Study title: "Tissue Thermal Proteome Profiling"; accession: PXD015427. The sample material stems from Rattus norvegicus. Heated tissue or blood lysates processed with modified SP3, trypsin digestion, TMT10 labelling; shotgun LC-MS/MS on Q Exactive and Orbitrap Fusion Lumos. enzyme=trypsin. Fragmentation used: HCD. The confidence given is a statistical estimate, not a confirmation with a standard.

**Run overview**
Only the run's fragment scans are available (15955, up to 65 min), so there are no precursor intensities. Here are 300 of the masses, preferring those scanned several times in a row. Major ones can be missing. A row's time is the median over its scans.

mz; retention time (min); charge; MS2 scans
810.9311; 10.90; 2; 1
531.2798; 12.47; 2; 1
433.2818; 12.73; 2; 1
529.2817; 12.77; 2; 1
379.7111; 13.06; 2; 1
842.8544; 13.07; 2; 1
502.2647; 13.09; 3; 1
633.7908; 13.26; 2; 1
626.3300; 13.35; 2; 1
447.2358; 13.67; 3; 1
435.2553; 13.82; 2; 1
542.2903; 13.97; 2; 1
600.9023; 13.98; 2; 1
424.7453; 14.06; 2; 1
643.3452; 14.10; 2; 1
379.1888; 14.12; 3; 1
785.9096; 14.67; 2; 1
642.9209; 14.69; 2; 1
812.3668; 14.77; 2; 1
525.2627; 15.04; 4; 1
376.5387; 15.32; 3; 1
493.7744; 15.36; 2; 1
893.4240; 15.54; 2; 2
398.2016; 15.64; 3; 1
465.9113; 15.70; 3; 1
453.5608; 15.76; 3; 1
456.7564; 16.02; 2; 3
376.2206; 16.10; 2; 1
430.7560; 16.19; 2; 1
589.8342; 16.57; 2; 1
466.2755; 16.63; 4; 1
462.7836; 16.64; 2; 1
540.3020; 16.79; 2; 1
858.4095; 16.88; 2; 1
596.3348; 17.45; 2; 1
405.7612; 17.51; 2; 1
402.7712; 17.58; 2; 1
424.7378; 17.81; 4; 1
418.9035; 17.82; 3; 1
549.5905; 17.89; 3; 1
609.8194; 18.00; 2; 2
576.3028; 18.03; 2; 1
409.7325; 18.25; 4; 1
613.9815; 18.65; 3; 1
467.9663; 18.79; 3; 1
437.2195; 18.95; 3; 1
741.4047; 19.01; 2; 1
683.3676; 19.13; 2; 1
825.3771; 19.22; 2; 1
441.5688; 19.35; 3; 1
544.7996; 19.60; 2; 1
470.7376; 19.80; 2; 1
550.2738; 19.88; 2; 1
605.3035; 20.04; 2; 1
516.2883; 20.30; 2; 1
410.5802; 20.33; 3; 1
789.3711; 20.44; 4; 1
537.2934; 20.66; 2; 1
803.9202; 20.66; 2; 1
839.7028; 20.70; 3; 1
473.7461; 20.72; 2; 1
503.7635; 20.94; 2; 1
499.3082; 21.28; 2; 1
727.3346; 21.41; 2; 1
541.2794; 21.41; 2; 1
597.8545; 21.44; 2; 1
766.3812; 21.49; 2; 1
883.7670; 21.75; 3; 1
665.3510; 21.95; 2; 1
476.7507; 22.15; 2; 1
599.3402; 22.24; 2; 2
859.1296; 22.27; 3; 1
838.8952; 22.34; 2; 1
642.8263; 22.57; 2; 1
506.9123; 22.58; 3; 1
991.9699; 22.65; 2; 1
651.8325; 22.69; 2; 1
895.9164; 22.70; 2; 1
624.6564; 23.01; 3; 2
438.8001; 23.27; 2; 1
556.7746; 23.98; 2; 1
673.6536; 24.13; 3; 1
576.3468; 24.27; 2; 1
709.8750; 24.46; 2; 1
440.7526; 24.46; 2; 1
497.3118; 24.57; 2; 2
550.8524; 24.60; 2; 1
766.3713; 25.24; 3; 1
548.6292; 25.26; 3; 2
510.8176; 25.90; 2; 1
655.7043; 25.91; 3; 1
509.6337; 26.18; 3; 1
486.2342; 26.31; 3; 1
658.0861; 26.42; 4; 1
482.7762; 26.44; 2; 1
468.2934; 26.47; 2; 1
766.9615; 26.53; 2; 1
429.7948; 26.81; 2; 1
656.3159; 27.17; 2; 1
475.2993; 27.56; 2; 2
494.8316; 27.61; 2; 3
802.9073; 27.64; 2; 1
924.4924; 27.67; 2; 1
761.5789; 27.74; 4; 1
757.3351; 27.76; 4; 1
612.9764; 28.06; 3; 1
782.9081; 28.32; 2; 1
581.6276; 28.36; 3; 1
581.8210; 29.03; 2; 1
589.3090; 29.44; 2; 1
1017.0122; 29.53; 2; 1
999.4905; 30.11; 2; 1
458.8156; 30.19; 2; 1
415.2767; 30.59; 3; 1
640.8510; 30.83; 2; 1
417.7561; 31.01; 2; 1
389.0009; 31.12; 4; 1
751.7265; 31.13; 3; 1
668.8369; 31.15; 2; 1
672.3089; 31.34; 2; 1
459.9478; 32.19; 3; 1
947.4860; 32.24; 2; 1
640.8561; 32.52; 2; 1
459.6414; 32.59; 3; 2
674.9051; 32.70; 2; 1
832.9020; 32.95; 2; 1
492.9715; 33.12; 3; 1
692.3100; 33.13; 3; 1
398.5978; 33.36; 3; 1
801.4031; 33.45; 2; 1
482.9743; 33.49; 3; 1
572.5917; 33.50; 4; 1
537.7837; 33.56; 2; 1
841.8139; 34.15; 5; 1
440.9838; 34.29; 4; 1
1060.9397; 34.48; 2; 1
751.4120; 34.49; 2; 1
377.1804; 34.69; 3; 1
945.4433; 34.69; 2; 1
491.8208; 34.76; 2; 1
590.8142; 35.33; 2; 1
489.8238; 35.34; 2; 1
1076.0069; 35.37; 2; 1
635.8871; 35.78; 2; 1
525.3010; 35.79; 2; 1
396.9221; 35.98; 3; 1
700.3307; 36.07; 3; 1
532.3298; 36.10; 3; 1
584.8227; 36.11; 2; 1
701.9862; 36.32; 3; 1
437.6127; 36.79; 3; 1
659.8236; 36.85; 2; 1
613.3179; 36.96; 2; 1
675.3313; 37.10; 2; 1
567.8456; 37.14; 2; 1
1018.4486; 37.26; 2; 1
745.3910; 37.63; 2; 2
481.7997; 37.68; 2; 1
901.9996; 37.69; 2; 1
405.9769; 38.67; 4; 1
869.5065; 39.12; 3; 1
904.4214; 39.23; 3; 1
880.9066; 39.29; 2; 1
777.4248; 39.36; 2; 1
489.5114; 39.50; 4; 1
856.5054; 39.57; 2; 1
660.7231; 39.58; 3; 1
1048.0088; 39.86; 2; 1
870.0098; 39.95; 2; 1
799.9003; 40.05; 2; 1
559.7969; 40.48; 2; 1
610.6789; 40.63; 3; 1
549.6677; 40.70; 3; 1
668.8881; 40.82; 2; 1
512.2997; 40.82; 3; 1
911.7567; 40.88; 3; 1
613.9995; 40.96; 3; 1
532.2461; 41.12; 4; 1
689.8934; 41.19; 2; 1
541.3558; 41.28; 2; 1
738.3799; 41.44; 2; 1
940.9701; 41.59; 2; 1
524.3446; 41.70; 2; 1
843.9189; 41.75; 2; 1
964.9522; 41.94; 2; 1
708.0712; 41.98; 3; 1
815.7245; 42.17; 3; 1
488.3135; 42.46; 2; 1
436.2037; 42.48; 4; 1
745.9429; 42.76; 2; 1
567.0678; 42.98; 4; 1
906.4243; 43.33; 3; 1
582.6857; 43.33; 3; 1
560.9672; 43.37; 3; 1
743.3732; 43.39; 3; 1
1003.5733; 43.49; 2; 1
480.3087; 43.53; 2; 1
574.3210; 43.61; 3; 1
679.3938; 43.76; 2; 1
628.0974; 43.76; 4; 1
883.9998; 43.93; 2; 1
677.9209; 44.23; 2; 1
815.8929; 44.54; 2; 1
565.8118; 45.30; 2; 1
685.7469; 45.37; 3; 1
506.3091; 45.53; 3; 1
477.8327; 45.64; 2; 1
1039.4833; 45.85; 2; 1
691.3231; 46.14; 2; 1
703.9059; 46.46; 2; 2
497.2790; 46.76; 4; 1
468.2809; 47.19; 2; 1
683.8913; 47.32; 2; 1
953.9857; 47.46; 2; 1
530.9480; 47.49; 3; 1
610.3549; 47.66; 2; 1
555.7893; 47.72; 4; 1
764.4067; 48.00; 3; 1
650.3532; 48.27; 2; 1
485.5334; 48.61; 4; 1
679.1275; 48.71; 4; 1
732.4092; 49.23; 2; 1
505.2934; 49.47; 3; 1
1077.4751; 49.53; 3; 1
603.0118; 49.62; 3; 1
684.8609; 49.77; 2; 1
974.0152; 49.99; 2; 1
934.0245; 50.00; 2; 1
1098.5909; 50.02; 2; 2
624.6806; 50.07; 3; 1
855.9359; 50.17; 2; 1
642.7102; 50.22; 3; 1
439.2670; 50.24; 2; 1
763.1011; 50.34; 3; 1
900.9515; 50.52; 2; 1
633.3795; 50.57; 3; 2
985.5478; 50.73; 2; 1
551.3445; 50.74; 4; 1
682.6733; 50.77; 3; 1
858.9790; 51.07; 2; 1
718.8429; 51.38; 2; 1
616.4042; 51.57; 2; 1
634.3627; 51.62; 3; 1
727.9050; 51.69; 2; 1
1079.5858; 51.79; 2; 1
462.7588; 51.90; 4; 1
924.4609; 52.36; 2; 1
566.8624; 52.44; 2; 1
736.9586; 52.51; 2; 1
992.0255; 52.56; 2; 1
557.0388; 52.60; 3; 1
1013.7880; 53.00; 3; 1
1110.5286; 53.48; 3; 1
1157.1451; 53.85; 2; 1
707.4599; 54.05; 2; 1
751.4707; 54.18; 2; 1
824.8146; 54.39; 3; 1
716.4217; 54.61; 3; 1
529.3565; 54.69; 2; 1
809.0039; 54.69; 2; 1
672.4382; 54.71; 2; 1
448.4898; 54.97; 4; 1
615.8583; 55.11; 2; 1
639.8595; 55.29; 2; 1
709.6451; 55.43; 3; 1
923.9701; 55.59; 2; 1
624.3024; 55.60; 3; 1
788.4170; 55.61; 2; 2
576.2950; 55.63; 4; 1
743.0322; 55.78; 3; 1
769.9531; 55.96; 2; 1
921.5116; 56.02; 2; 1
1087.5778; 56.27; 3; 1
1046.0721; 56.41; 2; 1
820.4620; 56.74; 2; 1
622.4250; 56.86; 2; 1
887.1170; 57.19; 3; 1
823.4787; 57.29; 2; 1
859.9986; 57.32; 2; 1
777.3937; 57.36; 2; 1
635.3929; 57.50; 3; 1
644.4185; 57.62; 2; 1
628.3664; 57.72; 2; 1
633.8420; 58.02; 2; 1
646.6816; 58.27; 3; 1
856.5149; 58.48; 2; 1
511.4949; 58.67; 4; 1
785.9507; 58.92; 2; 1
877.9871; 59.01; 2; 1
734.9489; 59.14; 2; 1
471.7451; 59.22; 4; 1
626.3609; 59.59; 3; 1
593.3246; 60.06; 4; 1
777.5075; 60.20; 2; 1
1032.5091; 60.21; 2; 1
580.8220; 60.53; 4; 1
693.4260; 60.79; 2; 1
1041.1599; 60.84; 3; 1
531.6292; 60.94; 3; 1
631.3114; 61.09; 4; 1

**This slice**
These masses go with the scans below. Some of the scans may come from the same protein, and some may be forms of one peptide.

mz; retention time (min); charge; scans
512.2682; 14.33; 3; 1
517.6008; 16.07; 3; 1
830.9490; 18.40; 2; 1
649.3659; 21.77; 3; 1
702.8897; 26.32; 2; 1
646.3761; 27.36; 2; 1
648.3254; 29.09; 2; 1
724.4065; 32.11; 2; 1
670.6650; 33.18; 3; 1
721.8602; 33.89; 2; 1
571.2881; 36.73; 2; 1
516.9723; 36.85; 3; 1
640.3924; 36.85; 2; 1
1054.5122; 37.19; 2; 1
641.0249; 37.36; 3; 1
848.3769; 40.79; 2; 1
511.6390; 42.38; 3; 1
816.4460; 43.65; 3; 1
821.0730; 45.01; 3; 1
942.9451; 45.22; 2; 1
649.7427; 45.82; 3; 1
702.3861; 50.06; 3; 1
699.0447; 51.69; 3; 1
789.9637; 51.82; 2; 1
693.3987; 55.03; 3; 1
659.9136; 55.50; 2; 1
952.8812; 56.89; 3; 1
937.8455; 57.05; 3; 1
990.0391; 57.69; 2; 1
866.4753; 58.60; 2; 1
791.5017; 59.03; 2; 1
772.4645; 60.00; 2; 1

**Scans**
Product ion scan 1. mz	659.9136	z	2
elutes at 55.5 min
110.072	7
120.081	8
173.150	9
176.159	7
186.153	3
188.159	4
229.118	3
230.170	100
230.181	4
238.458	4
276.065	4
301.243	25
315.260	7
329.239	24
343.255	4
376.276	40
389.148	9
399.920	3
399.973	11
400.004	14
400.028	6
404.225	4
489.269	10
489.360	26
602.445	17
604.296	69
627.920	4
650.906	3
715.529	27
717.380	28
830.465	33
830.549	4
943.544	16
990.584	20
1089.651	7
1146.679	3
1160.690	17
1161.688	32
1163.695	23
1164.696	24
Matched peaks:
376.276 → y1 +K[TMT6plex]
489.360 → y2 +L
602.445 → y3 +L
715.529 → y4 +L
830.549 → y5 +D
990.584 → y6 +C[Carbamidomethyl]
329.239 → b1 +[TMT6plex]-V
489.269 → b2 +C[Carbamidomethyl]
604.296 → b3 +D
717.380 → b4 +L
830.465 → b5 +L
943.544 → b6 +L
301.243 → a1
650.906 → p-H2O++
229.118 → int DL
276.065 → int C[Carbamidomethyl]D
389.148 → int C[Carbamidomethyl]DL
230.170 → cleaved tag
Proposed peptides: {"[TMT6plex]-VC[Carbamidomethyl]DLLLK[TMT6plex]": "99%"}
Source protein: Ankyrin repeat domain-containing protein 17 (Ankrd17, A0A8I6AAR9)

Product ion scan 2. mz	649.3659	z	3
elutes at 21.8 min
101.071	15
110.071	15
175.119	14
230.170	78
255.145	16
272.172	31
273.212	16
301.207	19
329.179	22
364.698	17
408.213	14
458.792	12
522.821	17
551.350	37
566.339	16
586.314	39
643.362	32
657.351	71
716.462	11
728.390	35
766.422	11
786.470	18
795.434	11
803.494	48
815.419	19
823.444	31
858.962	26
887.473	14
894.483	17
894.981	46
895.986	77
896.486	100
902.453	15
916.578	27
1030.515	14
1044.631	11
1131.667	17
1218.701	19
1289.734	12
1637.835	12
Matched peaks:
175.119 → y1 +R
272.172 → y2 +P
716.462 → y4 +SK[TMT6plex]
803.494 → y5 +S
916.578 → y6 +L
458.792 → y6++
1044.631 → y7 +Q
522.821 → y7++
1131.667 → y8 +S
566.339 → y8++
1218.701 → y9 +S
1289.734 → y10 +A
766.422 → y14++
823.444 → y16++ +GG
301.207 → b1 +[TMT6plex]-A
586.314 → b6
657.351 → b7 +A
728.390 → b8 +A
815.419 → b9 +S
902.453 → b10 +S
1030.515 → b11 +Q
255.145 → y2-NH3
786.470 → y5-NH3
273.212 → a1
643.362 → p-H2O+++
329.179 → int SQL
101.071 → immonium Q
230.170 → cleaved tag
Proposed peptides: {"[TMT6plex]-AGGGGGAASSQLSSK[TMT6plex]PR": "99%"}
Source protein: Centromere protein V (Cenpv, D4A9A3)

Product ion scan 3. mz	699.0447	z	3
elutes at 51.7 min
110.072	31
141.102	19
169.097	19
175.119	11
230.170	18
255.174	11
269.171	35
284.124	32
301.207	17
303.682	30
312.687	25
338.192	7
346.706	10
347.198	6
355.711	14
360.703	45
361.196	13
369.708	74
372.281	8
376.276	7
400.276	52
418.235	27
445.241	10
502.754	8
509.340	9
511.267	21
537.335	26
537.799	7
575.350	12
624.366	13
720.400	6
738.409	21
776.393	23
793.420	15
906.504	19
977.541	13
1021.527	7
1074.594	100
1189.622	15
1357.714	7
Matched peaks:
175.119 → y1 +R
575.350 → y5
793.420 → y6 +W[Dioxidation]
977.541 → y8 +AL
1074.594 → y9 +P
537.799 → y9++
1357.714 → y12 +PAD
301.207 → b1 +[TMT6plex]-A
400.276 → b2 +V
537.335 → b3 +H
269.171 → b3++
624.366 → b4 +S
312.687 → b4++
738.409 → b5 +N
369.708 → b5++
418.235 → b6++ +P
906.504 → b7 +A
1021.527 → b8 +D
511.267 → b8++
1189.622 → b10 +PA
776.393 → y6-NH3
303.682 → b4-H2O++
720.400 → b5-H2O
360.703 → b5-H2O++
361.196 → b5-NH3++
445.241 → b7-NH3++
502.754 → b8-NH3++
372.281 → a2
509.340 → a3
141.102 → int PA-CO
169.097 → int PA
284.124 → int PAD
110.072 → immonium H
230.170 → cleaved tag
Proposed peptides: {"[TMT6plex]-AVHSNPADPALW[Dioxidation]SLLSR": "90%"}
Source protein: SKI3 subunit of superkiller complex (Skic3, D3ZL50)

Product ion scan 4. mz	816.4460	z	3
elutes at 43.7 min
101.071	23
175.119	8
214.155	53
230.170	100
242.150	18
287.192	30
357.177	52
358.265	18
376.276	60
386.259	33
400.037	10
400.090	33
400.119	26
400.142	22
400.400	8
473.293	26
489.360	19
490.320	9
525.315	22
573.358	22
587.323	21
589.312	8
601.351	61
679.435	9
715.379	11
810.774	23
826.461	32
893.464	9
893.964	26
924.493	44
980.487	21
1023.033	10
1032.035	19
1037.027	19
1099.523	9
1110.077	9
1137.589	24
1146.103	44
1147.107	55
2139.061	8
Matched peaks:
376.276 → y1 +K[TMT6plex]
489.360 → y2 +L
679.435 → y3 +W[Trp->Kynurenin]
287.192 → b1 +[TMT6plex]-G
386.259 → b2 +V
473.293 → b3 +S
601.351 → b4 +Q
826.461 → b6 +PQ
1023.033 → y15-NH3++
358.265 → a2
573.358 → a4
810.774 → p-NH3+++
101.071 → immonium Q
230.170 → cleaved tag
Proposed peptides: {"[TMT6plex]-GVSQPQPGRENFQNW[Trp->Kynurenin]LK[TMT6plex]": "90%"}
Source protein: Transgelin-2 (Tagln2, Q5XFX0)

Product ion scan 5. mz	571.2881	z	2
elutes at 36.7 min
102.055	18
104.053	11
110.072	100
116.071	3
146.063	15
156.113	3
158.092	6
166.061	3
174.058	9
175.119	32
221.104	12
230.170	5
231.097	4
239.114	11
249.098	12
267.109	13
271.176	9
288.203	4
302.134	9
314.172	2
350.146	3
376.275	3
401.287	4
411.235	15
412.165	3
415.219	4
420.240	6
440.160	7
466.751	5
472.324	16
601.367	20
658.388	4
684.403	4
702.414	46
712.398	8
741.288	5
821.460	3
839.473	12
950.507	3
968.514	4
Matched peaks:
175.119 → y1 +R
288.203 → y2 +I
401.287 → y3 +L
472.324 → y4 +A
601.367 → y5 +E
702.414 → y6 +T
839.473 → y7 +H
420.240 → y7++
968.514 → y8 +E
174.058 → b1 +[Acetyl]-M
440.160 → b3 +EH
741.288 → b6 +TEA
158.092 → y1-NH3
271.176 → y2-NH3
684.403 → y6-H2O
821.460 → y7-H2O
411.235 → y7-H2O++
950.507 → y8-H2O
146.063 → a1
412.165 → a3
221.104 → int HT-H2O
231.097 → int TE
239.114 → int HT
249.098 → int EH-H2O
267.109 → int EH
302.134 → int TEA
314.172 → int EAL
415.219 → int TEAL
102.055 → immonium E
104.053 → immonium M
110.072 → immonium H
Proposed peptides: {"[Acetyl]-MEHTEALIR": "99%"}
Source protein: RCG59799 (rCG_59799, A6HQV1)

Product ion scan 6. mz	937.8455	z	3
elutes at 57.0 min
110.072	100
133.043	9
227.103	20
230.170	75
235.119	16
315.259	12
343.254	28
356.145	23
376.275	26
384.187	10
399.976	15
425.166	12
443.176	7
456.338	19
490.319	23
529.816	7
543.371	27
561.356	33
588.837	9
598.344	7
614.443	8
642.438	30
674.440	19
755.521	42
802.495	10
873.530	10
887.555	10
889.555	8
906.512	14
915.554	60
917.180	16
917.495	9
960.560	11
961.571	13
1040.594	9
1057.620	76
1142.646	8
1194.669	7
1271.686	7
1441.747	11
Matched peaks:
376.275 → y1 +K[TMT6plex]
490.319 → y2 +N
561.356 → y3 +A
674.440 → y4 +I
802.495 → y5 +Q
873.530 → y6 +A
960.560 → y7 +S
1057.620 → y8 +P
1194.669 → y9 +H
343.254 → b1 +[TMT6plex]-L
456.338 → b2 +L
543.371 → b3 +S
642.438 → b4 +V
755.521 → b5 +L
915.554 → b6 +C[Carbamidomethyl]
1040.594 → y8-NH3
588.837 → y9-H2O++
315.259 → a1
614.443 → a4
887.555 → a6
227.103 → int PE
235.119 → int HP
356.145 → int PEE
384.187 → int PSAQ
443.176 → int PEES
110.072 → immonium H
133.043 → immonium C(cam)
230.170 → cleaved tag
961.571 → y7 13C
Proposed peptides: {"[TMT6plex]-LLSVLC[Carbamidomethyl]PEESM[Oxidation]IHPSAQIANK[TMT6plex]": "99%"}
Source protein: Translation initiation factor eIF2B subunit gamma (Eif2b3, P70541)

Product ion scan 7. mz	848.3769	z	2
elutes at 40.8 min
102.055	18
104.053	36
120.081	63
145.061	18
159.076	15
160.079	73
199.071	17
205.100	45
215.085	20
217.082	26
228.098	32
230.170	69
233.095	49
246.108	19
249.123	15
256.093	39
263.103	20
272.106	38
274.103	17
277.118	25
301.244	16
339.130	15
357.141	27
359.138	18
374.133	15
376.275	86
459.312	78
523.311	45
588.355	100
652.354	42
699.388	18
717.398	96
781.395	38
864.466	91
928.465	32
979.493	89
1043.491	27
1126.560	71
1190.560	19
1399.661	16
Matched peaks:
376.275 → y1 +K[TMT6plex]
523.311 → y2 +M[Oxidation]
652.354 → y3 +E
781.395 → y4 +E
928.465 → y5 +F
1043.491 → y6 +D
1190.560 → y7 +F
233.095 → b2 +MT
459.312 → y2-CH4SO
588.355 → y3-CH4SO
717.398 → y4-CH4SO
864.466 → y5-CH4SO
979.493 → y6-CH4SO
1126.560 → y7-CH4SO
1399.661 → y10-CH4SO
215.085 → b2-H2O
272.106 → b3-H2O
359.138 → b4-H2O
205.100 → a2
228.098 → int TGS-H2O
246.108 → int TGS
256.093 → int GSE-H2O
274.103 → int GSE
102.055 → immonium E
104.053 → immonium M
120.081 → immonium F
230.170 → cleaved tag
Proposed peptides: {"MTGSEFDFEEM[Oxidation]K[TMT6plex]": "99%"}
Source protein: Rab GDP dissociation inhibitor beta (Gdi2, P50399)

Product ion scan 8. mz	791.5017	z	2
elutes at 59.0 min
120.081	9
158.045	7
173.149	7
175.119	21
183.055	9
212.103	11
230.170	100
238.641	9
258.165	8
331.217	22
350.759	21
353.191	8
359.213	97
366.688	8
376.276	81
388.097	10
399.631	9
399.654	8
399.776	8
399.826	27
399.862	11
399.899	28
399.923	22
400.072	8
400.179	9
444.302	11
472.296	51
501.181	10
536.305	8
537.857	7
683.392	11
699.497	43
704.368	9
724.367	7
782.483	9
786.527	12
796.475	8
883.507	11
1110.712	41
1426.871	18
Matched peaks:
376.276 → y1 +K[TMT6plex]
699.497 → y4 +PLL
786.527 → y5 +S
1110.712 → y9
359.213 → b1 +[TMT6plex]-E
472.296 → b2 +L
683.392 → b5 +PGG
796.475 → b6 +L
883.507 → b7 +S
331.217 → a1
444.302 → a2
212.103 → int PGG
230.170 → cleaved tag
Proposed peptides: {"[TMT6plex]-ELPGGLSPLLK[TMT6plex]": "99%"}
Source protein: Cdc42 effector protein 2 (Cdc42ep2, Q5PQP4)

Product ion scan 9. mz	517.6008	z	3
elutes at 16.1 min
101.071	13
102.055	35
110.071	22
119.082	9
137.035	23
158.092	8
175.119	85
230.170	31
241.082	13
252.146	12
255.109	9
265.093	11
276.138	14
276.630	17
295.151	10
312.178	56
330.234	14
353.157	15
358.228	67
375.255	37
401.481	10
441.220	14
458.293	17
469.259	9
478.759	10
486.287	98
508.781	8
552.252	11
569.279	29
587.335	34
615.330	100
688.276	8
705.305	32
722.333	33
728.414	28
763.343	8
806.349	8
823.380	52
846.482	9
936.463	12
Matched peaks:
175.119 → y1 +R
312.178 → y2 +H
441.220 → y3 +E
569.279 → y4 +Q
722.333 → y5 +H[Oxidation]
823.380 → y6 +T
936.463 → y7 +L
358.228 → b1 +[TMT6plex]-Q
486.287 → b2 +Q
615.330 → b3 +E
728.414 → b4 +L
158.092 → y1-NH3
295.151 → y2-NH3
552.252 → y4-NH3
276.138 → y4-H2O++
276.630 → y4-NH3++
705.305 → y5-NH3
353.157 → y5-NH3++
806.349 → y6-NH3
469.259 → b2-NH3
330.234 → a1
458.293 → a2
587.335 → a3
255.109 → int TH[Oxidation]
101.071 → immonium Q
102.055 → immonium E
110.071 → immonium H
230.170 → cleaved tag
Proposed peptides: {"[TMT6plex]-QQELTH[Oxidation]QEHR": "90%"}
Source protein: Vinculin (Vcl, P85972)

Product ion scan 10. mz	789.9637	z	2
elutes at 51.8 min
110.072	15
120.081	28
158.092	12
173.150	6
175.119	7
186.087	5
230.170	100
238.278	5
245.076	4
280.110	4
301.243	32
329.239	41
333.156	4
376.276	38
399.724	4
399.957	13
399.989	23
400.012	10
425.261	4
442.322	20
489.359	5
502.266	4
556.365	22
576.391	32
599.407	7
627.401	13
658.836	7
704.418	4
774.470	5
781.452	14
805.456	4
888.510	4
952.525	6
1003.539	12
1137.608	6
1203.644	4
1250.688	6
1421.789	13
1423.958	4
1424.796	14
Matched peaks:
376.276 → y1 +K[TMT6plex]
489.359 → y2 +L
576.391 → y3 +S
805.456 → y5 +ND
952.525 → y6 +F
1137.608 → y8 +NA
1250.688 → y9 +I
329.239 → b1 +[TMT6plex]-V
442.322 → b2 +I
556.365 → b3 +N
627.401 → b4 +A
774.470 → b5 +F
888.510 → b6 +N
1003.539 → b7 +D
1203.644 → b9 +SL
301.243 → a1
599.407 → a4
781.452 → p-NH3++
158.092 → int NA-CO
186.087 → int NA
333.156 → int NAF
120.081 → immonium F
230.170 → cleaved tag
Proposed peptides: {"[TMT6plex]-VINAFNDSLK[TMT6plex]": "75%"}

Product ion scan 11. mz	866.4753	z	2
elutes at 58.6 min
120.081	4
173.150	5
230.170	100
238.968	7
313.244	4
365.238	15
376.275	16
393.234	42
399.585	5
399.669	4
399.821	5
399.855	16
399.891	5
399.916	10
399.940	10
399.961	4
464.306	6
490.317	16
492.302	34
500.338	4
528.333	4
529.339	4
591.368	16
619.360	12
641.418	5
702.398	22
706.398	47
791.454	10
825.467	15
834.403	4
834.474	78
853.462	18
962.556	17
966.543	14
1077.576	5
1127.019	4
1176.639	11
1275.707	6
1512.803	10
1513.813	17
Matched peaks:
376.275 → y1 +K[TMT6plex]
490.317 → y2 +N
619.360 → y3 +E
393.234 → b1 +[TMT6plex]-Y
492.302 → b2 +V
591.368 → b3 +V
706.398 → b4 +D
853.462 → b5 +F
966.543 → b6 +L
702.398 → y4-CH4SO
1077.576 → y7-CH4SO
1176.639 → y8-CH4SO
1275.707 → y9-CH4SO
365.238 → a1
464.306 → a2
825.467 → a5
834.474 → p-CH4SO++
120.081 → immonium F
230.170 → cleaved tag
Proposed peptides: {"[TMT6plex]-YVVDFLM[Oxidation]ENK[TMT6plex]": "99%"}
Source protein: Translation initiation factor eIF2B subunit gamma (Eif2b3, P70541)

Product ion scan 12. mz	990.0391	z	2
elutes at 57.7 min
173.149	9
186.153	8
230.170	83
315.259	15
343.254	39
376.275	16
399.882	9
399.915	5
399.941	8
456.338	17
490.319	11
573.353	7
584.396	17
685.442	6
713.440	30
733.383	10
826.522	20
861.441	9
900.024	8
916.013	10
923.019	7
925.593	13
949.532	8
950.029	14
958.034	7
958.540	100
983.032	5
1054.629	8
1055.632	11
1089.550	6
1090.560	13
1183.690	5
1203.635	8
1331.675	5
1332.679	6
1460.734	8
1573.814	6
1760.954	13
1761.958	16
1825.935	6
Matched peaks:
376.275 → y1 +K[TMT6plex]
490.319 → y2 +N
343.254 → b1 +[TMT6plex]-L
456.338 → b2 +L
584.396 → b3 +Q
713.440 → b4 +E
826.522 → b5 +I
925.593 → b6 +V
1054.629 → b7 +E
573.353 → y3-CH4SO
733.383 → y4-CH4SO
861.441 → y5-CH4SO
1089.550 → y7-CH4SO
1331.675 → y9-CH4SO
315.259 → a1
685.442 → a4
958.034 → p-CH4SO++
230.170 → cleaved tag
1332.679 → y9-CH4SO 13C
Proposed peptides: {"[TMT6plex]-LLQEIVEQC[Carbamidomethyl]M[Oxidation]NK[TMT6plex]": "99%"}
Source protein: Serine palmitoyltransferase 1 (Sptlc1, D4A2H2)

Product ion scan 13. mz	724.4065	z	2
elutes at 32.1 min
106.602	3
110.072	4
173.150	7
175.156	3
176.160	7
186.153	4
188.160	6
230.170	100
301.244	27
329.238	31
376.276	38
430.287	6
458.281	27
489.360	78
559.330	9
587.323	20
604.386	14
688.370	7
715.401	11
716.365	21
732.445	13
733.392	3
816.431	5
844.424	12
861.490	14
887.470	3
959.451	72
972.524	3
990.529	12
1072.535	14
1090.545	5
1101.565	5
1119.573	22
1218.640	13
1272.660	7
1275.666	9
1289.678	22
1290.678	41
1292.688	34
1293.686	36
Matched peaks:
376.276 → y1 +K[TMT6plex]
489.360 → y2 +L
604.386 → y3 +D
732.445 → y4 +Q
861.490 → y5 +E
990.529 → y6 +E
1119.573 → y7 +E
329.238 → b1 +[TMT6plex]-V
458.281 → b2 +E
587.323 → b3 +E
716.365 → b4 +E
844.424 → b5 +Q
959.451 → b6 +D
1072.535 → b7 +L
972.524 → y6-H2O
1101.565 → y7-H2O
301.244 → a1
430.287 → a2
559.330 → a3
688.370 → a4
816.431 → a5
715.401 → p-H2O++
230.170 → cleaved tag
Proposed peptides: {"[TMT6plex]-VEEEQDLK[TMT6plex]": "99%"}
Source protein: Formin-binding protein 4 (Fnbp4, A6HN70)

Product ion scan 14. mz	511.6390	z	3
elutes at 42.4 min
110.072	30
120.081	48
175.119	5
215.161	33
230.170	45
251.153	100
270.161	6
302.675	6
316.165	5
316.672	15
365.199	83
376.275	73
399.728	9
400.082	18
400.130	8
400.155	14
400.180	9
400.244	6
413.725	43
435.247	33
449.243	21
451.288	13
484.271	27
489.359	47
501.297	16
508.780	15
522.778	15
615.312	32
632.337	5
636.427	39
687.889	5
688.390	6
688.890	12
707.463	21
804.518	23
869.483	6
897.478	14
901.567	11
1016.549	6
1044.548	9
Matched peaks:
376.275 → y1 +K[TMT6plex]
489.359 → y2 +I
636.427 → y3 +F
707.463 → y4 +A
804.518 → y5 +P
901.567 → y6 +P
451.288 → y6++
501.297 → b2 +[TMT6plex]-RD
251.153 → b2++
632.337 → b3 +M
316.672 → b3++
365.199 → b4++ +P
413.725 → b5++ +P
897.478 → b6 +A
449.243 → b6++
1044.548 → b7 +F
522.778 → b7++
484.271 → b2-NH3
615.312 → b3-NH3
869.483 → a6
1016.549 → a7
316.165 → int PAF
120.081 → immonium F
230.170 → cleaved tag
Proposed peptides: {"[TMT6plex]-RDMPPAFIK[TMT6plex]": "99%"}
Source protein: Vinculin (Vcl, P85972)

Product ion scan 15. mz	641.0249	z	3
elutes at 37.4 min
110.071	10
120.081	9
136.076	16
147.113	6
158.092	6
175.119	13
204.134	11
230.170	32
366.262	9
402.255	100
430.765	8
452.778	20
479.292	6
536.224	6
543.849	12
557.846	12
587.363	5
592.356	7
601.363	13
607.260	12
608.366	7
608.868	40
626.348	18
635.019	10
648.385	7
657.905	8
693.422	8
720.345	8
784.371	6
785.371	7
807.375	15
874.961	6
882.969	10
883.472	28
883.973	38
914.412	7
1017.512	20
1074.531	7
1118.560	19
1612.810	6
Matched peaks:
175.119 → y1 +R
536.224 → y5
607.260 → y6 +A
720.345 → y7 +L
807.375 → y8 +S
1017.512 → y10 +PL
1118.560 → y11 +T
402.255 → b3++ +[TMT6plex]-TK[TMT6plex]D
452.778 → b4++ +T
557.846 → b6++ +PL
601.363 → b7++ +S
657.905 → b8++ +L
693.422 → b9++ +A
158.092 → y1-NH3
592.356 → b7-H2O++
635.019 → p-H2O+++
230.170 → cleaved tag
Proposed peptides: {"[TMT6plex]-TK[TMT6plex]DTPLSLAC[Carbamidomethyl]SGGR": "99%"}
Source protein: Ankyrin repeat domain-containing protein 17 (Ankrd17, A0A8I6AAR9)

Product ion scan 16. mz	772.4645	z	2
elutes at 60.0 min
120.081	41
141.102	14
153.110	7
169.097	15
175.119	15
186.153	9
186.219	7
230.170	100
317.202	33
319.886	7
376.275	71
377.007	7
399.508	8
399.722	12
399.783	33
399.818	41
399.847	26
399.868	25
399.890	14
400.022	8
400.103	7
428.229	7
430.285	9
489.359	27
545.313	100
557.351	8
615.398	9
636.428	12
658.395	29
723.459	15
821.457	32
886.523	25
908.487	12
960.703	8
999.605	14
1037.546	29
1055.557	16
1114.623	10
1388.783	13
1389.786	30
Matched peaks:
376.275 → y1 +K[TMT6plex]
489.359 → y2 +I
636.428 → y3 +F
723.459 → y4 +S
886.523 → y5 +Y
999.605 → y6 +I
1114.623 → y7 +D
317.202 → b1 +[TMT6plex]-S
430.285 → b2 +L
545.313 → b3 +D
658.395 → b4 +I
821.457 → b5 +Y
908.487 → b6 +S
1055.557 → b7 +F
1037.546 → b7-H2O
120.081 → immonium F
230.170 → cleaved tag
Proposed peptides: {"[TMT6plex]-SLDIYSFIK[TMT6plex]": "99%"}
Source protein: Translation initiation factor eIF2B subunit gamma (Eif2b3, P70541)

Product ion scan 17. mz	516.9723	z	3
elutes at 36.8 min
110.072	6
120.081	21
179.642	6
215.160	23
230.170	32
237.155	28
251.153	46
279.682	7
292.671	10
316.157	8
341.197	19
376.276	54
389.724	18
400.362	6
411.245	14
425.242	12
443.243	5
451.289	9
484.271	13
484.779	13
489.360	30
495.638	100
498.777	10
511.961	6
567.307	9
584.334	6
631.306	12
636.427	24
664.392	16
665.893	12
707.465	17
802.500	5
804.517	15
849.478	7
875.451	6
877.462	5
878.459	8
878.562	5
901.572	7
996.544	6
Against scan 14, this peptide measures about 16.00 Da heavier. The peaks in common include that scan's b2++, y1, y2, y3, y4, y5, y6 and y6++.
Matched peaks:
376.276 → y1 +K[TMT6plex]
489.360 → y2 +I
636.427 → y3 +F
707.465 → y4 +A
804.517 → y5 +P
901.572 → y6 +P
451.289 → y6++
251.153 → b2++ +[TMT6plex]-RD
484.271 → b2-NH3
584.334 → b3-CH4SO
631.306 → b3-NH3
316.157 → b3-NH3++
849.478 → b6-CH4SO
996.544 → b7-CH4SO
495.638 → p-CH4SO+++
120.081 → immonium F
230.170 → cleaved tag
Proposed peptides: {"[TMT6plex]-RDM[Oxidation]PPAFIK[TMT6plex]": "99%"}
Source protein: Vinculin (Vcl, P85972)

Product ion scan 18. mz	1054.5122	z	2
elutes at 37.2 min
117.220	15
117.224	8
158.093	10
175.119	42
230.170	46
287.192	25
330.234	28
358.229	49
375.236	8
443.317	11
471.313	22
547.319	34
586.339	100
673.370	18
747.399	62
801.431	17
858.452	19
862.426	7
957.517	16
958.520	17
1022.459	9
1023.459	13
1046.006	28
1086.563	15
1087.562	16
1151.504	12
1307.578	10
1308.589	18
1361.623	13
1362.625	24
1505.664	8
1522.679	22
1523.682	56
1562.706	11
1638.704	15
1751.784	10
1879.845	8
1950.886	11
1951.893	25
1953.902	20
Matched peaks:
175.119 → y1 +R
375.236 → y3 +SL
547.319 → y5 +AT
747.399 → y7 +AE
862.426 → y8 +D
1022.459 → y9 +C[Carbamidomethyl]
1151.504 → y10 +E
1307.578 → y12 +GV
1522.679 → y14 +SQ
287.192 → b1 +[TMT6plex]-G
358.229 → b2 +A
471.313 → b3 +L
586.339 → b4 +D
673.370 → b5 +S
801.431 → b6 +Q
858.452 → b7 +G
957.517 → b8 +V
1086.563 → b9 +E
1361.623 → b11 +C[Carbamidomethyl]D
158.093 → y1-NH3
1505.664 → y14-NH3
330.234 → a2
443.317 → a3
1046.006 → p-NH3++
230.170 → cleaved tag
958.520 → b8 13C
1087.562 → b9 13C
Proposed peptides: {"[TMT6plex]-GALDSQGVEC[Carbamidomethyl]DAEATSLR": "99%"}
Source protein: C-type lectin domain family 14 member A (Clec14a, F7FMP6)

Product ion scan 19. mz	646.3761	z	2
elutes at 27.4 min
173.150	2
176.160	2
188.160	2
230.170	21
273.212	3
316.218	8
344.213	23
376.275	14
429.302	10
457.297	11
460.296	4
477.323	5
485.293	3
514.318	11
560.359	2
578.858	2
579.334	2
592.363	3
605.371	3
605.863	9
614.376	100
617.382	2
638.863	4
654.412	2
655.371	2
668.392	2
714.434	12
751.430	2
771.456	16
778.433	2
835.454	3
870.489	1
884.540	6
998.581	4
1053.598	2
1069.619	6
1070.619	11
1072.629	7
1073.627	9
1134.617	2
Matched peaks:
376.275 → y1 +K[TMT6plex]
477.323 → y2 +T
778.433 → y5 +PGM[Oxidation]
835.454 → y6 +G
344.213 → b1 +[TMT6plex]-N
457.297 → b2 +L
514.318 → b3 +G
668.392 → b5 +PG
460.296 → y2-NH3
560.359 → y3-CH4SO
617.382 → y4-CH4SO
714.434 → y5-CH4SO
771.456 → y6-CH4SO
884.540 → y7-CH4SO
751.430 → b6-CH4SO
316.218 → a1
429.302 → a2
614.376 → p-CH4SO++
230.170 → cleaved tag
Proposed peptides: {"[TMT6plex]-NLGPGM[Oxidation]TK[TMT6plex]": "99%"}
Source protein: Vinculin (Vcl, P85972)

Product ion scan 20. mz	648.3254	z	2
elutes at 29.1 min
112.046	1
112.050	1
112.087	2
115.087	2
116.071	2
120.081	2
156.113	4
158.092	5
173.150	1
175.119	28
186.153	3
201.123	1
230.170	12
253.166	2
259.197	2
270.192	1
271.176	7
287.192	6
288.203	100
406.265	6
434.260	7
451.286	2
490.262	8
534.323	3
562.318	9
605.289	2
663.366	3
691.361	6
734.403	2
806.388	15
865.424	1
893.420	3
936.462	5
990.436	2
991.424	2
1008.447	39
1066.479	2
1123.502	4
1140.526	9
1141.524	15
Matched peaks:
175.119 → y1 +R
288.203 → y2 +I
490.262 → y4 +SD
605.289 → y5 +D
287.192 → b1 +[TMT6plex]-G
434.260 → b2 +F
562.318 → b3 +Q
691.361 → b4 +E
806.388 → b5 +D
893.420 → b6 +S
1008.447 → b7 +D
158.092 → y1-NH3
270.192 → y2-H2O
271.176 → y2-NH3
990.436 → b7-H2O
991.424 → b7-NH3
259.197 → a1
406.265 → a2
534.323 → a3
663.366 → a4
865.424 → a6
112.087 → immonium R-NH3
120.081 → immonium F
230.170 → cleaved tag
Proposed peptides: {"[TMT6plex]-GFQEDSDIR": "99%"}
Source protein: Endoplasmic reticulum transmembrane helix translocase (Atp13a1, A6KAB6)

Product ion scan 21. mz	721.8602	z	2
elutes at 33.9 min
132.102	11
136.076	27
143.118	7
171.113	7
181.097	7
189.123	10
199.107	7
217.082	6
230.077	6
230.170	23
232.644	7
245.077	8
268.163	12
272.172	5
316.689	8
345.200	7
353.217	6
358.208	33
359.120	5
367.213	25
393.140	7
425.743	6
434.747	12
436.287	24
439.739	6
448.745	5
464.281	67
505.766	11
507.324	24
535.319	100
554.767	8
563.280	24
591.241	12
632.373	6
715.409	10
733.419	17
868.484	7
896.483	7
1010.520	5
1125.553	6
Matched peaks:
132.102 → y1 +L
189.123 → y2 +G
464.281 → b2 +[TMT6plex]-PH
535.319 → b3 +A
632.373 → b4 +P
733.419 → b5 +T
367.213 → b5++
896.483 → b6 +Y
448.745 → b6++
1010.520 → b7 +N
505.766 → b7++
1125.553 → b8 +D
563.280 → b8++
171.113 → y2-H2O
715.409 → b5-H2O
358.208 → b5-H2O++
439.739 → b6-H2O++
554.767 → b8-NH3++
436.287 → a2
507.324 → a3
868.484 → a6
181.097 → int PT-H2O
199.107 → int PT
217.082 → int DE-CO
230.077 → int ND
245.077 → int DE
359.120 → int NDE
393.140 → int YND
591.241 → int PTYND
136.076 → immonium Y
230.170 → cleaved tag
Proposed peptides: {"[TMT6plex]-PHAPTYNDEGL": "99%"}
Source protein: RCG37273, isoform CRA_a (Uqcc1, M0RAB6)

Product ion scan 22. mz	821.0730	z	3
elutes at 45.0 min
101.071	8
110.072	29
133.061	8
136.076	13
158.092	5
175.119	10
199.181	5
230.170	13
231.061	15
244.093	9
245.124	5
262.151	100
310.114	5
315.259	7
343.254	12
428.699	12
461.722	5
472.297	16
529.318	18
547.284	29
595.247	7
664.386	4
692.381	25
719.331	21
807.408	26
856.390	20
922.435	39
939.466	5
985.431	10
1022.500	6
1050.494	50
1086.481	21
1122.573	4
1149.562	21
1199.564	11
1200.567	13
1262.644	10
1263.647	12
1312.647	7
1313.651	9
Matched peaks:
175.119 → y1 +R
262.151 → y2 +S
547.284 → y5 +LGN[Deamidated]
719.331 → y7 +GD
856.390 → y8 +H
428.699 → y8++
985.431 → y9 +E
1086.481 → y10 +T
1199.564 → y11 +I
1312.647 → y12 +L
343.254 → b1 +[TMT6plex]-I
472.297 → b2 +E
529.318 → b3 +G
692.381 → b4 +Y
807.408 → b5 +D
922.435 → b6 +D
1050.494 → b7 +Q
1149.562 → b8 +V
1262.644 → b9 +L
158.092 → y1-NH3
245.124 → y2-NH3
315.259 → a1
664.386 → a4
1022.500 → a7
231.061 → int DD
244.093 → int DQ
310.114 → int HGD
101.071 → immonium Q
110.072 → immonium H
136.076 → immonium Y
230.170 → cleaved tag
1200.567 → y11 13C
1263.647 → b9 13C
1313.651 → y12 13C
Proposed peptides: {"[TMT6plex]-IEGYDDQVLITEHGDLGN[Deamidated]SR": "99%"}
Source protein: F-actin-capping protein subunit alpha-1 (Capza1, B2GUZ5)

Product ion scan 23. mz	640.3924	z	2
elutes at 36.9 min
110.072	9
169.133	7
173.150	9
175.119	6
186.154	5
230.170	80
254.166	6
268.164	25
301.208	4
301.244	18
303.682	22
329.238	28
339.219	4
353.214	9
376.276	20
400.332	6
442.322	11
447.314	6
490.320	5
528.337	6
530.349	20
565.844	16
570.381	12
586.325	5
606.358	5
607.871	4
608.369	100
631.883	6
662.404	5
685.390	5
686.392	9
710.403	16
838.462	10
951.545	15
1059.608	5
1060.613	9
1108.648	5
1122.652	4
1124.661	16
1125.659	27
Matched peaks:
376.276 → y1 +K[TMT6plex]
490.320 → y2 +N
710.403 → y4 +GY
838.462 → y5 +Q
951.545 → y6 +L
329.238 → b1 +[TMT6plex]-V
442.322 → b2 +L
570.381 → b3 +Q
301.244 → a1
631.883 → p-NH3++
230.170 → cleaved tag
Proposed peptides: {"[TMT6plex]-VLQGYNK[TMT6plex]": "99%"}
Source protein: Golgi-associated PDZ and coiled-coil motif-containing protein (Gopc, A0A8I5ZTW6)

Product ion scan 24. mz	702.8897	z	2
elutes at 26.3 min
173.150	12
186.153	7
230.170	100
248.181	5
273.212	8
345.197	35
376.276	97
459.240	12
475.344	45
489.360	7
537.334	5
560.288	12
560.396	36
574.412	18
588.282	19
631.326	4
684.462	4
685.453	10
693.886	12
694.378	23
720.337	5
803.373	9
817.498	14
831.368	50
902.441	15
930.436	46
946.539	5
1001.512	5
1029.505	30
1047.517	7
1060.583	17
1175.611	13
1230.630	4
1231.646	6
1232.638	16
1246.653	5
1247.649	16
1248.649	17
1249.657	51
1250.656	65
Matched peaks:
376.276 → y1 +K[TMT6plex]
475.344 → y2 +V
574.412 → y3 +V
817.498 → y5 +DQ
946.539 → y6 +E
1060.583 → y7 +N
345.197 → b1 +[TMT6plex]-D
459.240 → b2 +N
588.282 → b3 +E
831.368 → b5 +DQ
930.436 → b6 +V
1029.505 → b7 +V
684.462 → y4-H2O
560.288 → a3
803.373 → a5
902.441 → a6
1001.512 → a7
693.886 → p-H2O++
694.378 → p-NH3++
230.170 → cleaved tag
Proposed peptides: {"[TMT6plex]-DNEDQVVK[TMT6plex]": "99%"}
Source protein: 2-hydroxyacyl-CoA lyase 2 (Ilvbl, A6K931)

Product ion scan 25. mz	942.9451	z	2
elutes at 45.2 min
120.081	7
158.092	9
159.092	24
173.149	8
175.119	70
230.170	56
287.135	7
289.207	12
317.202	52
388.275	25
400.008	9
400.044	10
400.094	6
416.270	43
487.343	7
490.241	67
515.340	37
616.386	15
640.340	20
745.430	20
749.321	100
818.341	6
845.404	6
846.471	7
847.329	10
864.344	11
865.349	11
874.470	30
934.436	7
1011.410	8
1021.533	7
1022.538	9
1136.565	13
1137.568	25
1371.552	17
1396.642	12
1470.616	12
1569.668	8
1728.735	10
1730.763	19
Matched peaks:
175.119 → y1 +R
490.241 → y3 +WE
749.321 → y6 +GSD
864.344 → y7 +N[Deamidated]
1011.410 → y8 +F
317.202 → b1 +[TMT6plex]-S
416.270 → b2 +V
515.340 → b3 +V
616.386 → b4 +T
745.430 → b5 +E
874.470 → b6 +E
1021.533 → b7 +F
1136.565 → b8 +N[Deamidated]
158.092 → y1-NH3
287.135 → y2-NH3
847.329 → y7-NH3
289.207 → a1
388.275 → a2
487.343 → a3
846.471 → a6
934.436 → p-NH3++
120.081 → immonium F
159.092 → immonium W
230.170 → cleaved tag
865.349 → y7 13C
1022.538 → b7 13C
Proposed peptides: {"[TMT6plex]-SVVTEEFN[Deamidated]GSDWER": "99%"}
Source protein: Centromere protein V (Cenpv, D4A9A3)

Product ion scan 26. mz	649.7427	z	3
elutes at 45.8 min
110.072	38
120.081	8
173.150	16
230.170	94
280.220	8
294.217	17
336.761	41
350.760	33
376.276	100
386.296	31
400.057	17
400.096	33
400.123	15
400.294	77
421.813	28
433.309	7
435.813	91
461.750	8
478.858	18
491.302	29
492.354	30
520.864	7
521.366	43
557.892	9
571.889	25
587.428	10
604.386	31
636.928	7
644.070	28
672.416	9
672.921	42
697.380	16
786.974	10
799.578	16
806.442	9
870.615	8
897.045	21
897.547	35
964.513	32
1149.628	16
Matched peaks:
376.276 → y1 +K[TMT6plex]
491.302 → y2 +D
604.386 → y3 +L
806.442 → y5 +SD
964.513 → y7 +GT
587.428 → b1 +[TMT6plex]-K[TMT6plex]
294.217 → b1++
350.760 → b2++ +I
799.578 → b3 +V
400.294 → b3++
870.615 → b4 +A
435.813 → b4++
492.354 → b5++ +I
520.864 → b6++ +G
672.416 → b9++ +TSD
644.070 → p-NH3+++
230.170 → cleaved tag
Proposed peptides: {"[TMT6plex]-K[TMT6plex]IVAIGTSDLDK[TMT6plex]": "99%"}
Source protein: Glutamate--cysteine ligase regulatory subunit (Gclm, P48508)

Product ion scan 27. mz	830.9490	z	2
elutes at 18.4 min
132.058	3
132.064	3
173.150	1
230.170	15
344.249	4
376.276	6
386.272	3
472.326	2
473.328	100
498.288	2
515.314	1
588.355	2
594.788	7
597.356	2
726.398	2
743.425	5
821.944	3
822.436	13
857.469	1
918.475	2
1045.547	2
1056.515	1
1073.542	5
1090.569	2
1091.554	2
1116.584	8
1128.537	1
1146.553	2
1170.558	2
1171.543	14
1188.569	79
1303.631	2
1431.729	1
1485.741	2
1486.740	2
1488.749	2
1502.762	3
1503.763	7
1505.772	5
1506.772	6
Matched peaks:
376.276 → y1 +K[TMT6plex]
473.328 → y2 +P
588.355 → y3 +D
918.475 → y6 +NSE
386.272 → b1 +[TMT6plex]-R
515.314 → b2 +E
743.425 → b4 +VE
857.469 → b5 +N
1073.542 → b7 +SE
1188.569 → b8 +D
594.788 → b8++
498.288 → b2-NH3
597.356 → b3-NH3
726.398 → b4-NH3
1056.515 → b7-NH3
1170.558 → b8-H2O
1171.543 → b8-NH3
1045.547 → a7
821.944 → p-H2O++
822.436 → p-NH3++
230.170 → cleaved tag
Proposed peptides: {"[TMT6plex]-REVENSEDPK[TMT6plex]": "99%"}
Source protein: Vinculin (Vcl, P85972)

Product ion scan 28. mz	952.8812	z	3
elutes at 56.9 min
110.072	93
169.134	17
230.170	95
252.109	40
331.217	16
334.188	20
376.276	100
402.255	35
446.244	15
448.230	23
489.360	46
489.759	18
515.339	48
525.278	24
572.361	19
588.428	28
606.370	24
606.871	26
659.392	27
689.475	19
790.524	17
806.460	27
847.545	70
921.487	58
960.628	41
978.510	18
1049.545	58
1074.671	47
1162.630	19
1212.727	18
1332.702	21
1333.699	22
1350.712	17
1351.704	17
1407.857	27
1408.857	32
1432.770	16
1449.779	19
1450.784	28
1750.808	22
Matched peaks:
376.276 → y1 +K[TMT6plex]
489.360 → y2 +I
588.428 → y3 +V
689.475 → y4 +T
790.524 → y5 +T
847.545 → y6 +G
960.628 → y7 +L
1074.671 → y8 +N
606.370 → y9++ +H
1407.857 → y11 +PV
331.217 → b1 +[TMT6plex]-T
402.255 → b2 +A
515.339 → b3 +I
572.361 → b4 +G
659.392 → b5 +S
806.460 → b6 +F
921.487 → b7 +N[Deamidated]
978.510 → b8 +G
1049.545 → b9 +A
1162.630 → b10 +L
1350.712 → b12 +ST
1449.779 → b13 +V
1332.702 → b12-H2O
252.109 → int HN
334.188 → int PVH
448.230 → int PVHN
110.072 → immonium H
230.170 → cleaved tag
606.871 → y9++ 13C
1333.699 → b12-H2O 13C
1351.704 → b12 13C
1408.857 → y11 13C
1450.784 → b13 13C
Proposed peptides: {"[TMT6plex]-TAIGSFN[Deamidated]GALSTVPVHNLGTTVIK[TMT6plex]": "99%"}
Source protein: Acetyl-CoA acetyltransferase, cytosolic (Acat2, Q5XI22)

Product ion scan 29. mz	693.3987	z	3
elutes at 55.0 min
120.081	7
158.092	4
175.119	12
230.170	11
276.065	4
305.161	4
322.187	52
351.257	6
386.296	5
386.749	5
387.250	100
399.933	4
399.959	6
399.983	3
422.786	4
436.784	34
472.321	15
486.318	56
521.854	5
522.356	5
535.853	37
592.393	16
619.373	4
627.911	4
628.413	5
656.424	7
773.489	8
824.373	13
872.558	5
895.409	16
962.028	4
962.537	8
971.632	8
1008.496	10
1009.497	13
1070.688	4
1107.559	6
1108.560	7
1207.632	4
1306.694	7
Matched peaks:
175.119 → y1 +R
322.187 → y2 +F
824.373 → y7
895.409 → y8 +A
1008.496 → y9 +L
1107.559 → y10 +V
773.489 → b3 +[TMT6plex]-K[TMT6plex]AD
387.250 → b3++
872.558 → b4 +V
436.784 → b4++
971.632 → b5 +V
486.318 → b5++
1070.688 → b6 +V
535.853 → b6++
592.393 → b7++ +L
627.911 → b8++ +A
656.424 → b9++ +G
158.092 → y1-NH3
305.161 → y2-NH3
276.065 → int C[Carbamidomethyl]D
120.081 → immonium F
230.170 → cleaved tag
628.413 → b8++ 13C
1108.560 → y10 13C
Proposed peptides: {"[TMT6plex]-K[TMT6plex]ADVVVLAGAVC[Carbamidomethyl]DFR": "99%"}
Source protein: 2-hydroxyacyl-CoA lyase 2 (Ilvbl, A6K931)

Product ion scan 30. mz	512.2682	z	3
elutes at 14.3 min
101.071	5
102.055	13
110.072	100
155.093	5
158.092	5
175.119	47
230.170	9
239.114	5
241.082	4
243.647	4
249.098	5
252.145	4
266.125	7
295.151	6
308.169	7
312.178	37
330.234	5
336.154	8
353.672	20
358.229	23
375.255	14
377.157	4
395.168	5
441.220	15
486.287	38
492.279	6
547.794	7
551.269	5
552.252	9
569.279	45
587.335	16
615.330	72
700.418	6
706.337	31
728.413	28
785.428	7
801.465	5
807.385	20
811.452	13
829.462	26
Compared with scan 9, this peptide measures about 16.00 Da lighter. Shared peaks include that scan's b1, b2, b3, b4, y1, y2, y3 and y4. Shifted by that mass: scan 9's y5 to 706.337, y6 to 807.385.
Matched peaks:
175.119 → y1 +R
312.178 → y2 +H
441.220 → y3 +E
569.279 → y4 +Q
706.337 → y5 +H
353.672 → y5++
807.385 → y6 +T
358.229 → b1 +[TMT6plex]-Q
486.287 → b2 +Q
615.330 → b3 +E
728.413 → b4 +L
829.462 → b5 +T
547.794 → b7++ +HQ
158.092 → y1-NH3
295.151 → y2-NH3
551.269 → y4-H2O
552.252 → y4-NH3
811.452 → b5-H2O
330.234 → a1
587.335 → a3
700.418 → a4
801.465 → a5
239.114 → int TH
266.125 → int HQ
377.157 → int HQE-H2O
395.168 → int HQE
101.071 → immonium Q
102.055 → immonium E
110.072 → immonium H
230.170 → cleaved tag
Proposed peptides: {"[TMT6plex]-QQELTHQEHR": "99%"}
Source protein: Vinculin (Vcl, P85972)

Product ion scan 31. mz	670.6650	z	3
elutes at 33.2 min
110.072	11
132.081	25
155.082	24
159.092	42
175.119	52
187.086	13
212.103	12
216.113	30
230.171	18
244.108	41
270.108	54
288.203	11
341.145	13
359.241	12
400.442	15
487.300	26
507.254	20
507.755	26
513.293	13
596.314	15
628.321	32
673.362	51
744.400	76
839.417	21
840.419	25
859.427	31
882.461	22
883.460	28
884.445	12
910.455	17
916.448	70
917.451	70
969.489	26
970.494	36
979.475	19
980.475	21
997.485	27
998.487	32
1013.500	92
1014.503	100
Matched peaks:
175.119 → y1 +R
288.203 → y2 +I
359.241 → y3 +A
487.300 → y4 +Q
673.362 → y6 +GE
744.400 → y7 +A
859.427 → y8 +D
916.448 → y9 +G
1013.500 → y10 +P
507.254 → y10++
244.108 → b2 +GW
513.293 → b4 +LR
628.321 → b5 +D
839.417 → b7 +PN
910.455 → b8 +A
997.485 → b9 +S
979.475 → b9-H2O
216.113 → a2
882.461 → a8
969.489 → a9
155.082 → int PG
212.103 → int PN
270.108 → int PGD
341.145 → int PGDA
159.092 → immonium W
917.451 → y9 13C
980.475 → b9-H2O 13C
998.487 → b9 13C
1014.503 → y10 13C
Proposed peptides: {"GWLRDPNASPGDAGEQAIR": "99%"}
Source protein: Vinculin (Vcl, P85972)

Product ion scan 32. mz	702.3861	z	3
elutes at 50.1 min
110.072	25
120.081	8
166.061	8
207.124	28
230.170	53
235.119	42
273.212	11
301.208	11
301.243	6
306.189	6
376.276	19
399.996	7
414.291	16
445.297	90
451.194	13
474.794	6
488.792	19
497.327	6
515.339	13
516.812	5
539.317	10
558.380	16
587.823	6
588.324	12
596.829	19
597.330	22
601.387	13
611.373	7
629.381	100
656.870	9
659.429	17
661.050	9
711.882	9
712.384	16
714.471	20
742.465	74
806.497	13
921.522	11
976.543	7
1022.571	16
Matched peaks: none
Proposed peptides: not identified

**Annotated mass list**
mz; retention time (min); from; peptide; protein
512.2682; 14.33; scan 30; [TMT6plex]-QQELTHQEHR; Vcl
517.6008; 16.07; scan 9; [TMT6plex]-QQELTH[Oxidation]QEHR; Vcl
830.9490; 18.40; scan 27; [TMT6plex]-REVENSEDPK[TMT6plex]; Vcl
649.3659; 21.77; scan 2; [TMT6plex]-AGGGGGAASSQLSSK[TMT6plex]PR; Cenpv
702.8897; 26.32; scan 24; [TMT6plex]-DNEDQVVK[TMT6plex]; Ilvbl
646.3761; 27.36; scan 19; [TMT6plex]-NLGPGM[Oxidation]TK[TMT6plex]; Vcl
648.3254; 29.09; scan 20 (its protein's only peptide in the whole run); [TMT6plex]-GFQEDSDIR; Atp13a1 (rests on one peptide)
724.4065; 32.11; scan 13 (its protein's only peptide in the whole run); [TMT6plex]-VEEEQDLK[TMT6plex]; Fnbp4 (rests on one peptide)
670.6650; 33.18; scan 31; GWLRDPNASPGDAGEQAIR; Vcl
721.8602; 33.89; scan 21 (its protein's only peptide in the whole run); [TMT6plex]-PHAPTYNDEGL; Uqcc1 (rests on one peptide)
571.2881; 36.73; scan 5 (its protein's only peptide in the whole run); [Acetyl]-MEHTEALIR; RCG59799 (A6HQV1) (rests on one peptide)
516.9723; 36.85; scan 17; [TMT6plex]-RDM[Oxidation]PPAFIK[TMT6plex]; Vcl
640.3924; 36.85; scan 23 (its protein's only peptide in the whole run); [TMT6plex]-VLQGYNK[TMT6plex]; Gopc (rests on one peptide)
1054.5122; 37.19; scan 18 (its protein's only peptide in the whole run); [TMT6plex]-GALDSQGVEC[Carbamidomethyl]DAEATSLR; Clec14a (rests on one peptide)
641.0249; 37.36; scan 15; [TMT6plex]-TK[TMT6plex]DTPLSLAC[Carbamidomethyl]SGGR; Ankrd17
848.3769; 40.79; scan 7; MTGSEFDFEEM[Oxidation]K[TMT6plex]; Gdi2
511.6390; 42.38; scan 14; [TMT6plex]-RDMPPAFIK[TMT6plex]; Vcl
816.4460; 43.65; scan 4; [TMT6plex]-GVSQPQPGRENFQNW[Trp->Kynurenin]LK[TMT6plex]; Tagln2
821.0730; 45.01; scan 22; [TMT6plex]-IEGYDDQVLITEHGDLGN[Deamidated]SR; Capza1
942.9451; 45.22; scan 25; [TMT6plex]-SVVTEEFN[Deamidated]GSDWER; Cenpv
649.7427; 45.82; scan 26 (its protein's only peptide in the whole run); [TMT6plex]-K[TMT6plex]IVAIGTSDLDK[TMT6plex]; Gclm (rests on one peptide)
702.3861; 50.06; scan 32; unknown; -
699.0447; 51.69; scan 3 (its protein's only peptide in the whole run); [TMT6plex]-AVHSNPADPALW[Dioxidation]SLLSR; Skic3 (rests on one peptide)
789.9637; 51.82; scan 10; [TMT6plex]-VINAFNDSLK[TMT6plex] (uncertain); -
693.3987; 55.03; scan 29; [TMT6plex]-K[TMT6plex]ADVVVLAGAVC[Carbamidomethyl]DFR; Ilvbl
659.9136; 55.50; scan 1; [TMT6plex]-VC[Carbamidomethyl]DLLLK[TMT6plex]; Ankrd17
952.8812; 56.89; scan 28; [TMT6plex]-TAIGSFN[Deamidated]GALSTVPVHNLGTTVIK[TMT6plex]; Acat2
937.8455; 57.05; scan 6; [TMT6plex]-LLSVLC[Carbamidomethyl]PEESM[Oxidation]IHPSAQIANK[TMT6plex]; Eif2b3
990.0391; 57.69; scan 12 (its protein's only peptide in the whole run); [TMT6plex]-LLQEIVEQC[Carbamidomethyl]M[Oxidation]NK[TMT6plex]; Sptlc1 (rests on one peptide)
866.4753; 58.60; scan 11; [TMT6plex]-YVVDFLM[Oxidation]ENK[TMT6plex]; Eif2b3
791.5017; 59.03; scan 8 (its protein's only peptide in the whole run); [TMT6plex]-ELPGGLSPLLK[TMT6plex]; Cdc42ep2 (rests on one peptide)
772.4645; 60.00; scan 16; [TMT6plex]-SLDIYSFIK[TMT6plex]; Eif2b3

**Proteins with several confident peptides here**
- Scans 1 and 15: 2 peptides of Ankyrin repeat domain-containing protein 17 (Ankrd17, A0A8I6AAR9). These scans cover residues 47-53 and 1159-1172 of its 2622 residues.
- Scans 2 and 25: 2 peptides of Centromere protein V (Cenpv, D4A9A3). These scans cover residues 40-56 and 223-236 of its 250 residues.
- Scans 6, 11 and 16: 3 peptides of Translation initiation factor eIF2B subunit gamma (Eif2b3, P70541). These scans cover residues 210-219, 260-268 and 329-349 of its 452 residues.
- Scans 9, 14, 17, 19, 27, 30 and 31: 5 peptides of Vinculin (Vcl, P85972). These scans cover residues 72-80, 163-170, 179-188, 282-300 and 769-778 of its 1066 residues.
- Scans 24 and 29: 2 peptides of 2-hydroxyacyl-CoA lyase 2 (Ilvbl, A6K931). These scans cover residues 383-397 and 632-639 of its 672 residues.